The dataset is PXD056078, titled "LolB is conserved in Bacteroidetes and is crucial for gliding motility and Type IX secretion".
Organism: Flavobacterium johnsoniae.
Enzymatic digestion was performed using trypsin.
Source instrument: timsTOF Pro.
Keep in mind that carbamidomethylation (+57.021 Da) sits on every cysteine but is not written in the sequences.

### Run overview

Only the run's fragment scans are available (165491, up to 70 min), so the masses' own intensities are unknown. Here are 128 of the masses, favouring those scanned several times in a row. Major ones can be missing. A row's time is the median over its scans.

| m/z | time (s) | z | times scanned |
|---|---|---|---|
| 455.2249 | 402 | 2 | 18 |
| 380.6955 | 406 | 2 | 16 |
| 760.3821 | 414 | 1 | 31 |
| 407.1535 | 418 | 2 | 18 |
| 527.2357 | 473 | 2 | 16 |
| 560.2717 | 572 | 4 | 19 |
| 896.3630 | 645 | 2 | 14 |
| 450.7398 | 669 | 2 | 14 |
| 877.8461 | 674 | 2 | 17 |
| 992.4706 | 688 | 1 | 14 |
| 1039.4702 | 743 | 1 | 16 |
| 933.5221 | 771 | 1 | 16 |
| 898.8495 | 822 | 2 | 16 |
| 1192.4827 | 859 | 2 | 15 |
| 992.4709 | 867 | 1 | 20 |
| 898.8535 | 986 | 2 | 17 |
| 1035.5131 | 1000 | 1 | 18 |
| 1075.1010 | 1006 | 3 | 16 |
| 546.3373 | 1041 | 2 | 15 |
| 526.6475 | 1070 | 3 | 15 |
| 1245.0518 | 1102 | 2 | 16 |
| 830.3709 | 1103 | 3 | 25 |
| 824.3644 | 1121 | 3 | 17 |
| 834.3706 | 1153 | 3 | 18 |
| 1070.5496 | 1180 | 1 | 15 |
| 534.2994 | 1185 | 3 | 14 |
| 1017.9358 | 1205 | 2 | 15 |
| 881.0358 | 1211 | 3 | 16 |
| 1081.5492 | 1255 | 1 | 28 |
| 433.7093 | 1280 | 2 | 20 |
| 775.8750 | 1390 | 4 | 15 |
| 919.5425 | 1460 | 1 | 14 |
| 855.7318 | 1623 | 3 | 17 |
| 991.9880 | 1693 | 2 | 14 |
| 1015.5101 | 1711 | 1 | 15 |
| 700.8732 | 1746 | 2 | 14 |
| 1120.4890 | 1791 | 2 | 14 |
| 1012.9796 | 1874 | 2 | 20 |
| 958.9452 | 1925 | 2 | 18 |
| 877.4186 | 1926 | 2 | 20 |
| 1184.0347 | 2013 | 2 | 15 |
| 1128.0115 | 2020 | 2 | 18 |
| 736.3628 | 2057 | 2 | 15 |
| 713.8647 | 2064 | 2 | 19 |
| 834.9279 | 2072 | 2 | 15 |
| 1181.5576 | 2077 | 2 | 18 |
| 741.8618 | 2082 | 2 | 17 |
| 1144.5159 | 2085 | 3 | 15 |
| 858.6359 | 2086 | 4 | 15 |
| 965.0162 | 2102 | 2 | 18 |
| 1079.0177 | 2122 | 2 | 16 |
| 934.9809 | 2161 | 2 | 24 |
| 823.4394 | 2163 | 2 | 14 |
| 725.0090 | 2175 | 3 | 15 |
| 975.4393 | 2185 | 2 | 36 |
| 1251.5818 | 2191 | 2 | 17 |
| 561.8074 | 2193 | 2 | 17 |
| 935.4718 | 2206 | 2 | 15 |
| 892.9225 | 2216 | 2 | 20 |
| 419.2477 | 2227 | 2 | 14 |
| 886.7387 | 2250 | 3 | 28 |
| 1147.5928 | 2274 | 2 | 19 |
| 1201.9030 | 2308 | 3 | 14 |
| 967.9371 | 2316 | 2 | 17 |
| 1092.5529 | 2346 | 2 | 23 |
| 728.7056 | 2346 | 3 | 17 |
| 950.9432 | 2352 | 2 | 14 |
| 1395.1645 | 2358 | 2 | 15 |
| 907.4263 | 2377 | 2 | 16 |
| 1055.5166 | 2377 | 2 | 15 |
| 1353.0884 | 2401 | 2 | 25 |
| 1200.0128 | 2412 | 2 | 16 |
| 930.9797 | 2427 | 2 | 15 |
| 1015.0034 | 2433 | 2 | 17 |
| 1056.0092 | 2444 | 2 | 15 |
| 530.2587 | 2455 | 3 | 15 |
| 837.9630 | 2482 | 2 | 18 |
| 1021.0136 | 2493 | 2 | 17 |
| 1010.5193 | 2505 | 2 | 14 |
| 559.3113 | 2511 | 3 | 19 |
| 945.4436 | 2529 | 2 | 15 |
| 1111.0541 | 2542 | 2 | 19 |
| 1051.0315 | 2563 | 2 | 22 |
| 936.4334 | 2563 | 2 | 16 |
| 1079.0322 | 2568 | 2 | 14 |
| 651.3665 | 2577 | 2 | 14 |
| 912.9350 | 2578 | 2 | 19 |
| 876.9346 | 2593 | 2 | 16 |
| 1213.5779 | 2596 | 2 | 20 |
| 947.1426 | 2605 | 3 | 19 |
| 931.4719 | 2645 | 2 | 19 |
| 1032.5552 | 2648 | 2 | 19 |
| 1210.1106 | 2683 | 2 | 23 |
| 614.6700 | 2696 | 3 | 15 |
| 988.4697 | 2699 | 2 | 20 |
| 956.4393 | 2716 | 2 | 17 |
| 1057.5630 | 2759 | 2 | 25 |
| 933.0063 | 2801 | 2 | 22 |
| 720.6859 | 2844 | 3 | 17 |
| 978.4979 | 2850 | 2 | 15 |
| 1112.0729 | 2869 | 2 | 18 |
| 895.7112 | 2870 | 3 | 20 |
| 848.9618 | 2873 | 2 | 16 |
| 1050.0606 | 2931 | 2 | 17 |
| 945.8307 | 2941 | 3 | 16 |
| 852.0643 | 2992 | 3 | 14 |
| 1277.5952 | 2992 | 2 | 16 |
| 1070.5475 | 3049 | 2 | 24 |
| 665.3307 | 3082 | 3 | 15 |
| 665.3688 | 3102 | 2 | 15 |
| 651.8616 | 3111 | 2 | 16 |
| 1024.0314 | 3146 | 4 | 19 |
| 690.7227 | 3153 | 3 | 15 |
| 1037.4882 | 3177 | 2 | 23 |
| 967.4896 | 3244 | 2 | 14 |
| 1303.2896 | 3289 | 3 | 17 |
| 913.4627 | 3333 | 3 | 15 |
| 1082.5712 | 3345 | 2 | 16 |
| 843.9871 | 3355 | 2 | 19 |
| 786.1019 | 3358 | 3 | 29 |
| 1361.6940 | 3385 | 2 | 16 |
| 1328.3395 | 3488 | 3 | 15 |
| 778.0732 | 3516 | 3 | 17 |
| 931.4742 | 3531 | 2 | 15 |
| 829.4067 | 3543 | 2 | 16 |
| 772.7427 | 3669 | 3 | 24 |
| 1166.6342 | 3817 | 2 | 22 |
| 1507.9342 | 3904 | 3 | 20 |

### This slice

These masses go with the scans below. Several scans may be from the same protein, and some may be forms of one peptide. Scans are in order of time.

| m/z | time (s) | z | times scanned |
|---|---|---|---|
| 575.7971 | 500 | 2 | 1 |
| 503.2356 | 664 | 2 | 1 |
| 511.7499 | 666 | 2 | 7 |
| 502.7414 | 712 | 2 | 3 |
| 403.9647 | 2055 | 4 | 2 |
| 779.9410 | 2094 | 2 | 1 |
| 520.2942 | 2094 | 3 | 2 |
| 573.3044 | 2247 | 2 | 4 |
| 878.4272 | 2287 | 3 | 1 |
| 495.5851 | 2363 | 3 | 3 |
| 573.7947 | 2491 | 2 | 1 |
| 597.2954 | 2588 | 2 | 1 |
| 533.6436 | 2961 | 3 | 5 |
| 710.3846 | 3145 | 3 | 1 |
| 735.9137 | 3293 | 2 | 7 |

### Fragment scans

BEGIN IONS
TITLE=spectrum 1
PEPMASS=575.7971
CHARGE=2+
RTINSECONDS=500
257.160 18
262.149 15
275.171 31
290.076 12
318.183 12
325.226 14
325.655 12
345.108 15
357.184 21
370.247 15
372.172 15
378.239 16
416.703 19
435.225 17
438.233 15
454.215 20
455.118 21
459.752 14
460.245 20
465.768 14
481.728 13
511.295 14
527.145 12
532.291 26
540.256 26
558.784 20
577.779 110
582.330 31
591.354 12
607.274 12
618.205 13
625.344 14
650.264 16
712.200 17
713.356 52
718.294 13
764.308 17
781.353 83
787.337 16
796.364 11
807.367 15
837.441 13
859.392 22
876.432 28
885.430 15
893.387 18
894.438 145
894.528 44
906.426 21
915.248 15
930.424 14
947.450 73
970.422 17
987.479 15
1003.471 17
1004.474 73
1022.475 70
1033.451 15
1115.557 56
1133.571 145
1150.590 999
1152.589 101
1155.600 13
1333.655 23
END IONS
Rank 1: KQINNDYAGK
Probability correct: 0.99
Alternatives: none close
Peak identities:
b2: 257.16
y3: 275.17
b6++: 357.18
b3: 370.25
y4: 438.23
b6: 713.36
y7-NH3: 764.31
y7: 781.35
b7-NH3: 859.39
b7: 876.43
y8: 894.44
b8-NH3: 930.42
b8: 947.45
b9: 1004.47
y9: 1022.48
prec: 1150.59

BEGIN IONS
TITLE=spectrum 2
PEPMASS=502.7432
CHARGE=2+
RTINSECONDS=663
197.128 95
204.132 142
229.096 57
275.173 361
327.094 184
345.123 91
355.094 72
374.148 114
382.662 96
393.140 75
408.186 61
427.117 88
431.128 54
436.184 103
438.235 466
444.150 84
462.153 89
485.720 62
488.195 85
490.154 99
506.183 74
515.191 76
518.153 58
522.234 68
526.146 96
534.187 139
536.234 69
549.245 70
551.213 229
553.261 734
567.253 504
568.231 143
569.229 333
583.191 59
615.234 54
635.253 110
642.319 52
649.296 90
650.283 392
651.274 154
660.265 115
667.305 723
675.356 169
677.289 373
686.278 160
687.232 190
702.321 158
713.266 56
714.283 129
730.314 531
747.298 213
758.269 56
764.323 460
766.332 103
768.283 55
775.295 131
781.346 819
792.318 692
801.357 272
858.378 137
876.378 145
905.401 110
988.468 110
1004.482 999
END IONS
Rank 1: none found

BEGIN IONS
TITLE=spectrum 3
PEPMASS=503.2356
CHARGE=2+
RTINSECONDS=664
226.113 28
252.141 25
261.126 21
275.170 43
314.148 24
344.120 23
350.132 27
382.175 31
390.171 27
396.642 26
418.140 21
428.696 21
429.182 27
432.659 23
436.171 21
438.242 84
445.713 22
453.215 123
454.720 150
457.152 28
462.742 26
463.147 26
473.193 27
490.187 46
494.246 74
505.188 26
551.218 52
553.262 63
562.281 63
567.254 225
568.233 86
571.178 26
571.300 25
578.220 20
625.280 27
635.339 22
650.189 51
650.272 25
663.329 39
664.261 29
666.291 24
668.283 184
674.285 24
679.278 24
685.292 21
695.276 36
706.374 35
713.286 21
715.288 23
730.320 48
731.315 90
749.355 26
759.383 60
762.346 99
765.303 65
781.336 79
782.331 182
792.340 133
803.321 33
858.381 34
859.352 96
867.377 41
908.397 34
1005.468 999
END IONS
Relative to scan 1, the neutral mass is about 145.12 Da lighter. The peaks in common include scan 1's y3, y4 and y7. Shifted by that mass: scan 1's b6 to 568.23 (b5 here), b9 to 859.35 (b8 here).
Rank 1: (pyro)-QINNDYAGK
Probability correct: 0.99
Alternatives: none close
Peak identities:
y3: 275.17
y7-H2O++: 382.18
y4: 438.24
b4: 453.22
b5-NH3: 551.22
y5: 553.26
b5: 568.23
y6-NH3: 650.27
b6-H2O: 713.29
y7: 781.34
b8: 859.35

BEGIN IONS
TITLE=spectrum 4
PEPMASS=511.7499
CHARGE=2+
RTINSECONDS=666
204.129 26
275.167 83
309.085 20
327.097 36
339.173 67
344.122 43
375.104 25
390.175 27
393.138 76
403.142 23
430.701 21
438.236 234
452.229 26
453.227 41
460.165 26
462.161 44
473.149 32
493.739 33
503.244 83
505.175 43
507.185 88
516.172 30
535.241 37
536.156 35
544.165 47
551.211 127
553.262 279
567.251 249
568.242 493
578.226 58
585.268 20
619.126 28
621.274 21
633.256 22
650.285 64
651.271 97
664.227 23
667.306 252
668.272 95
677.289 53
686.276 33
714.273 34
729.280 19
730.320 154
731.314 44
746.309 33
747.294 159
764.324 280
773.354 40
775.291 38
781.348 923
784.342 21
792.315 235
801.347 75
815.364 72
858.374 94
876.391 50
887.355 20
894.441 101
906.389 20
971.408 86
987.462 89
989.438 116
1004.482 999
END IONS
Against scan 3, the neutral mass is about 17.03 Da heavier. Shared peaks include scan 3's y3, y4, y5 and y7. Moved by the same mass: scan 3's b5 to 585.27, b8 to 876.39.
Rank 1: QINNDYAGK
Probability correct: 0.99
Alternatives: none close
Peak identities:
y3: 275.17
b3-NH3: 339.17
int(NND): 344.12
y4: 438.24
b4-H2O: 452.23
prec-NH3++: 503.24
int(NNDY): 507.19
y5-H2O: 535.24
y5: 553.26
b5-H2O: 567.25
b5-NH3: 568.24
b5: 585.27
y6-NH3: 650.29
y6: 667.31
b6-H2O: 730.32
b6-NH3: 731.31
y7-NH3: 764.32
y7: 781.35
b7-H2O: 801.35
b8-H2O: 858.37
b8: 876.39
y8: 894.44

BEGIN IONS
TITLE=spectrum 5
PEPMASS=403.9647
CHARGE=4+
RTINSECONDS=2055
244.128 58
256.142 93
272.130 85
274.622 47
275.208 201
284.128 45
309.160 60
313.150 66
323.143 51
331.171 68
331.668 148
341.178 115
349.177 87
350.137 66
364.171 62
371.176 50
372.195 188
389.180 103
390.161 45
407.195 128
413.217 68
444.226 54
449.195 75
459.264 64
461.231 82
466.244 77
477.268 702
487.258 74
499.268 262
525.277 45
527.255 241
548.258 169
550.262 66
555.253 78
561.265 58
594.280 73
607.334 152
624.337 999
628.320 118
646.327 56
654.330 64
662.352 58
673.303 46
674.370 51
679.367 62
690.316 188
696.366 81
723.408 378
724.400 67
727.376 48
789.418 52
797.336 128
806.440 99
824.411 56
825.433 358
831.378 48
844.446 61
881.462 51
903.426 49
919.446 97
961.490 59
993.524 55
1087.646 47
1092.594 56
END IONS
Rank 1: YKDPWVTVFSDKK
Probability correct: 0.99
Alternatives: none close
Peak identities:
y2: 275.21
int(FSD): 350.14
b3-H2O: 389.18
b3-NH3: 390.16
b3: 407.20
y4-H2O: 459.26
y4: 477.27
y5: 624.34
b5-NH3: 673.30
b5: 690.32
y6: 723.41
y7-H2O: 806.44
y9-NH3: 1092.59

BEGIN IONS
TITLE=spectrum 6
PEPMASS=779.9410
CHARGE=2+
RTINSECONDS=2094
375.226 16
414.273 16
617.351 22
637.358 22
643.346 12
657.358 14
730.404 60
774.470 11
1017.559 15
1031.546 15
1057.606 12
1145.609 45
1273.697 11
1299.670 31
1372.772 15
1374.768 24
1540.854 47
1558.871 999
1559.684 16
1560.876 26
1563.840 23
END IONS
Rank 1: VSVKNDSVIELDLK
Probability correct: 0.99
Alternatives: none close
Peak identities:
y3: 375.23
b4: 414.27
y5: 617.35
y11++: 637.36
b6: 643.35
y13++: 730.40
y9: 1031.55
y10: 1145.61
y11: 1273.70
b12: 1299.67
y12: 1372.77
prec: 1558.87

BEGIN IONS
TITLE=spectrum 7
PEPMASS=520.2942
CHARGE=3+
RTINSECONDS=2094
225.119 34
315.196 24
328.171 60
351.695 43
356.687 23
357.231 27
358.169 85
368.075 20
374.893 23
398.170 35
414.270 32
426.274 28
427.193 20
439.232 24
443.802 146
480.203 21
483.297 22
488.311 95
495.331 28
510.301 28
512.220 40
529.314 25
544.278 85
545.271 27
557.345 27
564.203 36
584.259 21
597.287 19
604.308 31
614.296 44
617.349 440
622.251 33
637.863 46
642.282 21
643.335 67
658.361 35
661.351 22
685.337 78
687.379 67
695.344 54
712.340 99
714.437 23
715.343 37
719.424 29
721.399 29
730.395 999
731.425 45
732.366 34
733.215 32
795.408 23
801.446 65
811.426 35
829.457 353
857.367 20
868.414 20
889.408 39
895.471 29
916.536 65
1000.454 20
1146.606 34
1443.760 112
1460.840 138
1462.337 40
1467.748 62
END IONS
Same neutral mass as scan 6, at another charge and at about the same time. The peaks in common include that scan's b4, b6, y5 and y13++.
Rank 1: VSVKNDSVIELDLK
Probability correct: 0.90
Alternatives: none close
Peak identities:
b7-H2O++: 356.69
int(KND): 358.17
b4: 414.27
y4: 488.31
b5-H2O: 510.30
y5: 617.35
b6: 643.34
y13-H2O++: 721.40
y13++: 730.40
a8: 801.45
b8-H2O: 811.43
b8: 829.46
y8: 916.54

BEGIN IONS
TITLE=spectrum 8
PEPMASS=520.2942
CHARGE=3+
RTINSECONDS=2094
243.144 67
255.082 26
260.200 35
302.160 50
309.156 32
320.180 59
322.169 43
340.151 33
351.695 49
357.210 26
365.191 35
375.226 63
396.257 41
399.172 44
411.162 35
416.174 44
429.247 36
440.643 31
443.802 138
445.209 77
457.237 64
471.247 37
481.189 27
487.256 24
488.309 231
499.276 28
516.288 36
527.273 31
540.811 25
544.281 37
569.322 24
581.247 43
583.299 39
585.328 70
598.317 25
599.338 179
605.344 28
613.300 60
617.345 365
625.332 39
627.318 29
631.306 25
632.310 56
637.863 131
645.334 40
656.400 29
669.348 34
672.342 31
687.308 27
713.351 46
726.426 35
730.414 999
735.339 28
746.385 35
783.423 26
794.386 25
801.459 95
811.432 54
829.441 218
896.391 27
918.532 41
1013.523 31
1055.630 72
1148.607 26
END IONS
Same precursor as scan 7 and at about the same time. The peaks in common include scan 7's b8, y4 and y5.
Rank 1: VSVKNDSVIELDLK
Probability correct: 0.99
Alternatives: none close
Peak identities:
int(KN): 243.14
y2: 260.20
b6++: 322.17
y3-H2O: 357.21
y3: 375.23
b4-H2O: 396.26
int(SVKN): 429.25
int(KNDS): 445.21
int(IELD): 471.25
y4: 488.31
y9++: 516.29
b10-H2O++: 527.27
y5-H2O: 599.34
y5: 617.35
b6-H2O: 625.33
b7-NH3: 713.35
y13++: 730.41
b8-H2O: 811.43
b8: 829.44

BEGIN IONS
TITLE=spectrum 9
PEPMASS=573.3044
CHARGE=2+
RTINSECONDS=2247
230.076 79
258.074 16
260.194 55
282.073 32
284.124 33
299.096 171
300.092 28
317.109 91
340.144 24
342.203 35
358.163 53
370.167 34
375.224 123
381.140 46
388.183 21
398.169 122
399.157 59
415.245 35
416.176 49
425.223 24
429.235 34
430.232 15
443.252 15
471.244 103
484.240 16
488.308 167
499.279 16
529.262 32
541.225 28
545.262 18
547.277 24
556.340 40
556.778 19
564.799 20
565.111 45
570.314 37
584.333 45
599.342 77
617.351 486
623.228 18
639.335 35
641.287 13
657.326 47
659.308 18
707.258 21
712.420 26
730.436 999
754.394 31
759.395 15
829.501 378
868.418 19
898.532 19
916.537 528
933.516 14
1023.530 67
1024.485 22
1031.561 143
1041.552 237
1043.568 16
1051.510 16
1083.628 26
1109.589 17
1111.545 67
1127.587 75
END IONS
Relative to scan 7, this peptide measures about 413.27 Da lighter. Shared peaks include scan 7's y4, y5 and y8. Moved by the same mass: scan 7's b6 to 230.08 (b2 here).
Rank 1: NDSVIELDLK
Probability correct: 0.99
Alternatives: none close
Peak identities:
b2: 230.08
y2: 260.19
b3-H2O: 299.10
b3: 317.11
int(VIE): 342.20
int(ELD): 358.16
y3: 375.22
a4: 388.18
b4-H2O: 398.17
b4: 416.18
int(SVIE): 429.24
int(IELD): 471.24
y4: 488.31
b5: 529.26
prec-NH3++: 564.80
y5-H2O: 599.34
y5: 617.35
y6-H2O: 712.42
y6: 730.44
y7: 829.50
y8-H2O: 898.53
y8: 916.54
y9: 1031.56

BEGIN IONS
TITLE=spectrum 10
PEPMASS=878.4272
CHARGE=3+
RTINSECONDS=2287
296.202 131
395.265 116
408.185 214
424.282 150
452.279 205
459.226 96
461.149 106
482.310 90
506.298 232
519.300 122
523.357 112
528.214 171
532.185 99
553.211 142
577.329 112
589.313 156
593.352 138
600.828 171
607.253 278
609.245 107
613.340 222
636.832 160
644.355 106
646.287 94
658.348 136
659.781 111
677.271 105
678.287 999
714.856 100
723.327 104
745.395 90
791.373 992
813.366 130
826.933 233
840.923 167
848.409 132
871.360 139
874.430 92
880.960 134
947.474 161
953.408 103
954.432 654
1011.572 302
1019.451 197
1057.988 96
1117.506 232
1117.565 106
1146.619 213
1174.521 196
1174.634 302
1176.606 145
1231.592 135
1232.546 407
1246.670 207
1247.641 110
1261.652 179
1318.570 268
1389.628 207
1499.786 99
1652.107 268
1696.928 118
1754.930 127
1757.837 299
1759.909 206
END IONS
Rank 1: VKPVVVSMGNYAASGGYYIACNANK
Probability correct: 0.35
Alternatives: anything else (confidence 0.65)
Peak identities:
b5: 523.36
b17++: 840.92
b10: 1011.57
b11: 1174.63
b16-H2O: 1499.79

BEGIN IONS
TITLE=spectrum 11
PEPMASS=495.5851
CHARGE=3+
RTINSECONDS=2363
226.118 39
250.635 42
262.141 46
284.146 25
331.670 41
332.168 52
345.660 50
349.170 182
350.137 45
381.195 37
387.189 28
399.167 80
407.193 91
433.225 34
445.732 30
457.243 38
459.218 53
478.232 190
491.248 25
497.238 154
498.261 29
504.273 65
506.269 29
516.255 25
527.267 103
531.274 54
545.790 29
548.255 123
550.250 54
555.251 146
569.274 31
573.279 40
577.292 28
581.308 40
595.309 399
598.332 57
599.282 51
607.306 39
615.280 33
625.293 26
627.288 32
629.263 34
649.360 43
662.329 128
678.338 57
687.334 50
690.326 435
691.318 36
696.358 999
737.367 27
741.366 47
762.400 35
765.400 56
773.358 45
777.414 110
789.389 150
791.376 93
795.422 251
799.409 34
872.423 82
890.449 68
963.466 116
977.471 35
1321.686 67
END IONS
Compared with scan 5, this peptide measures about 128.10 Da lighter. Recurring here: scan 5's b3 and b5. Shifted by that mass: that scan's y4 to 349.17 (y3 here), y6 to 595.31 (y5 here).
Rank 1: YKDPWVTVFSDK
Probability correct: 0.99
Alternatives: none close
Peak identities:
y2: 262.14
b5++: 345.66
y3: 349.17
int(FSD): 350.14
int(DPW): 399.17
b3: 407.19
b7++: 445.73
y4-H2O: 478.23
y8++: 491.25
y9-NH3++: 531.27
y5-H2O: 577.29
y5: 595.31
a5: 662.33
y6-H2O: 678.34
b5: 690.33
y6: 696.36
y7-H2O: 777.41
b6: 789.39
y7: 795.42
b7-H2O: 872.42
b7: 890.45
y11: 1321.69

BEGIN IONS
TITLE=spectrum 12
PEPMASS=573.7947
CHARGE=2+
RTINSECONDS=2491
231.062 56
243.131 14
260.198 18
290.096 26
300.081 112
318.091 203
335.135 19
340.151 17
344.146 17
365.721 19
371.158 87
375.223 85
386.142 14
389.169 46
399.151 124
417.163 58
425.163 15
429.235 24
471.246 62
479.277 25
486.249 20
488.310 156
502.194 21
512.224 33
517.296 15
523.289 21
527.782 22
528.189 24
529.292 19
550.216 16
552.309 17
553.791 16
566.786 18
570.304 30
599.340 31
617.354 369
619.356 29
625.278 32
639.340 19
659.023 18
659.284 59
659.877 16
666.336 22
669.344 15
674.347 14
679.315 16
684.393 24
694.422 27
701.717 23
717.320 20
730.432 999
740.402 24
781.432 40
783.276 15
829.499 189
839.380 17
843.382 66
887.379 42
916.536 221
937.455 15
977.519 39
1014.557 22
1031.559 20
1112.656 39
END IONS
Compared with scan 9, this peptide measures about 0.98 Da heavier. Shared peaks include scan 9's y2, y3, y4, y5, y6, y7, y8 and y9. Shifted by that mass: scan 9's b2 to 231.06, b3 to 318.09, b4 to 417.16.
Rank 1: N(deam)DSVIELDLK
Probability correct: 0.99
Alternatives: none close
Peak identities:
b2: 231.06
y2: 260.20
a3: 290.10
b3-H2O: 300.08
b3: 318.09
y6++: 365.72
y3: 375.22
a4: 389.17
b4-H2O: 399.15
b4: 417.16
int(SVIE): 429.24
int(IELD): 471.25
y4: 488.31
y5-H2O: 599.34
y5: 617.35
b6: 659.28
y6: 730.43
y7: 829.50
y8: 916.54
y9: 1031.56

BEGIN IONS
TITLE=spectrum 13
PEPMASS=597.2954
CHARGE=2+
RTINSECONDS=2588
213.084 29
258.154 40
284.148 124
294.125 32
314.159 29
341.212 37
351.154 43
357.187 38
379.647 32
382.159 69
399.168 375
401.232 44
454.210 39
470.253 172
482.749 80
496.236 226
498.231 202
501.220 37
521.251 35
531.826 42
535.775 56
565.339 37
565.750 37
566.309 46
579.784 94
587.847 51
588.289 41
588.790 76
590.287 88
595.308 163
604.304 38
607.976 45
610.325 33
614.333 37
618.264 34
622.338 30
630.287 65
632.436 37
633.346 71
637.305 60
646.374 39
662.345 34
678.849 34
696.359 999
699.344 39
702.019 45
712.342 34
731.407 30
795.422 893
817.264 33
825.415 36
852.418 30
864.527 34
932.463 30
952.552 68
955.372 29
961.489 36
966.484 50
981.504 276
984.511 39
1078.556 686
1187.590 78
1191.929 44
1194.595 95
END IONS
Against scan 11, this peptide measures about 291.16 Da lighter. The peaks in common include scan 11's y5, y6 and y7. Moved by the same mass: scan 11's b5 to 399.17 (b3 here), b6 to 498.23 (b4 here).
Rank 1: DPWVTVFSDK
Probability correct: 0.99
Alternatives: none close
Peak identities:
b2: 213.08
b3: 399.17
y8-NH3++: 482.75
y4: 496.24
b4: 498.23
prec-H2O++: 588.29
prec-NH3++: 588.79
y5: 595.31
y6: 696.36
y7: 795.42
b8: 932.46
y8: 981.50
y9: 1078.56

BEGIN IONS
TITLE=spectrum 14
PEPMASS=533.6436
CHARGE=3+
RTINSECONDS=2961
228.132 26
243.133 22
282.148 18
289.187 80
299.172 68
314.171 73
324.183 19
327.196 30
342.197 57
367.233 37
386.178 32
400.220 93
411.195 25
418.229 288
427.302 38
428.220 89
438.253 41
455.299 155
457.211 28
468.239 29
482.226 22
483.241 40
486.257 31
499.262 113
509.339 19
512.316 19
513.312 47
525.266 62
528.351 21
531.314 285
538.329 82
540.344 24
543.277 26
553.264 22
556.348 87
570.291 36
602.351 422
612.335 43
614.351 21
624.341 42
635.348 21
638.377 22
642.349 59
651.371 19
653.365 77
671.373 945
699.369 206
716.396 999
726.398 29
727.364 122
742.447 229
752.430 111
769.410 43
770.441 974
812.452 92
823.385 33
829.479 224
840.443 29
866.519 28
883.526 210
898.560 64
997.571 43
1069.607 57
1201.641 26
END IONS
Rank 1: KGVGLTDVINAIEAAK
Probability correct: 0.99
Alternatives: none close
Peak identities:
int(IE): 243.13
y3: 289.19
int(INA): 299.17
int(AIE): 314.17
y4-H2O: 400.22
y4: 418.23
a5: 427.30
b5: 455.30
a6: 528.35
y5: 531.31
b6: 556.35
y6: 602.35
b7-H2O: 653.37
b7: 671.37
y7-NH3: 699.37
y7: 716.40
a8: 742.45
b8-H2O: 752.43
b8: 770.44
y8-NH3: 812.45
y8: 829.48
b9: 883.53
b10: 997.57

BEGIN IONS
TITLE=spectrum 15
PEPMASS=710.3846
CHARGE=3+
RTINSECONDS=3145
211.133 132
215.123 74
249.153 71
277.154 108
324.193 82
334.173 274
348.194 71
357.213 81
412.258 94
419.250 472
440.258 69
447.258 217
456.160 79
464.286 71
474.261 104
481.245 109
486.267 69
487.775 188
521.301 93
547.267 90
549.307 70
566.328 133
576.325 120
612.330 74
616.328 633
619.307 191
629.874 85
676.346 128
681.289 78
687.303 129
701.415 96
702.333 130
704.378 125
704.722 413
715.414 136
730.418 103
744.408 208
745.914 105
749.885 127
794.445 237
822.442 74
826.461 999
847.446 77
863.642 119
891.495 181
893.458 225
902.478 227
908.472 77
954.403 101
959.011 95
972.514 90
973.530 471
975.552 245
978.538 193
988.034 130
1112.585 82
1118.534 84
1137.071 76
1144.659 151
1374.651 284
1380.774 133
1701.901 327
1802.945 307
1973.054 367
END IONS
Rank 1: GVGLTDVINAIEAAKTDSNIK
Probability correct: 0.90
Alternatives: none close
Peak identities:
y3-NH3: 357.21
y9++: 474.26
prec-H2O+++: 704.38
y14++: 744.41
y17-NH3++: 893.46
y16: 1701.90
y17: 1802.95
y19: 1973.05
Probable co-eluting peptide: YLGIFPLPGVSEK (2+, m/z 710.40): b2 277.15, b3 334.17, b4 447.26, y6 616.33, y8 826.46, y9 973.53

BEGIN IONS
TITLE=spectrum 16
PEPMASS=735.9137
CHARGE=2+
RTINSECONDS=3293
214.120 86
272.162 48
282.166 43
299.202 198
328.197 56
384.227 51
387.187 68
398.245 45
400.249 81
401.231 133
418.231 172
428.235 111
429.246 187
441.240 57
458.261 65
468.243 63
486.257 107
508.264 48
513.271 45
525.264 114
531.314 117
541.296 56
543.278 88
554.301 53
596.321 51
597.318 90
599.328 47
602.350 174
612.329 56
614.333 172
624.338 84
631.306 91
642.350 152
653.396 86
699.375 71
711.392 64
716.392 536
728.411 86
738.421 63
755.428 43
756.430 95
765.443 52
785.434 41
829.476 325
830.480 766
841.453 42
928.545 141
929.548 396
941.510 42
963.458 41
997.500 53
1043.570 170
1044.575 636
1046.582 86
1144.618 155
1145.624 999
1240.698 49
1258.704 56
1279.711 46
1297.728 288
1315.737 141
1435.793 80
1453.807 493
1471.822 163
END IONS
Against scan 14, the neutral mass is about 128.10 Da lighter. Recurring here: that scan's y4, y5, y6, y7 and y8. Moved by the same mass: that scan's b7 to 543.28 (b6 here), b8 to 642.35 (b7 here), b9 to 755.43 (b8 here).
Rank 1: GVGLTDVINAIEAAK
Probability correct: 0.99
Alternatives: none close
Peak identities:
b3: 214.12
y3-NH3: 272.16
int(GLTD): 387.19
y4: 418.23
b6-H2O: 525.26
y5: 531.31
b6: 543.28
y6: 602.35
b7-H2O: 624.34
b7: 642.35
y7: 716.39
b8: 755.43
y8: 829.48
y9: 928.55
y10: 1043.57
y11: 1144.62

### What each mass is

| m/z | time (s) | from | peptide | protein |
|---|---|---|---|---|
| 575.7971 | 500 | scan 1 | KQINNDYAGK | Protease-4 (A0A1M5G010) |
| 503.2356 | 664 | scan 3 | (pyro)-QINNDYAGK | Protease-4 (A0A1M5G010) |
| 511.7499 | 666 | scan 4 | QINNDYAGK | Protease-4 (A0A1M5G010) |
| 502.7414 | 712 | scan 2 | unknown | - |
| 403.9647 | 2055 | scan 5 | YKDPWVTVFSDKK | Protease-4 (A0A1M5G010) |
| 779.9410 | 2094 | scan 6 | VSVKNDSVIELDLK | Protease-4 (A0A1M5G010) |
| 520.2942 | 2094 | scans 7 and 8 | VSVKNDSVIELDLK | Protease-4 (A0A1M5G010) |
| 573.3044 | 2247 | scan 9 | NDSVIELDLK | Protease-4 (A0A1M5G010) |
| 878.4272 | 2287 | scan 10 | VKPVVVSMGNYAASGGYYIACNANK (only a guess) | a variant or close relative of Protease-4 (A0A1M5G010), if the peptide is right |
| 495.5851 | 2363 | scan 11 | YKDPWVTVFSDK | Protease-4 (A0A1M5G010) |
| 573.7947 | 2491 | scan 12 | N(deam)DSVIELDLK | Protease-4 (A0A1M5G010) |
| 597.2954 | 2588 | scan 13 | DPWVTVFSDK | Protease-4 (A0A1M5G010) |
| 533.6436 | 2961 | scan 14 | KGVGLTDVINAIEAAK | Protease-4 (A0A1M5G010) |
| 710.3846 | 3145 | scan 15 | GVGLTDVINAIEAAKTDSNIK | Protease-4 (A0A1M5G010) |
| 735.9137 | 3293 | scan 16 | GVGLTDVINAIEAAK | Protease-4 (A0A1M5G010) |

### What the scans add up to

- Scans 1, 3, 4, 5, 6, 7, 8, 9, 11, 12, 13, 14, 15 and 16: 10 peptides of Protease-4 (SAMN05444388_101194, A0A1M5G010). These scans cover residues 38-94 of its 585 residues. Scan 10 may belong here too.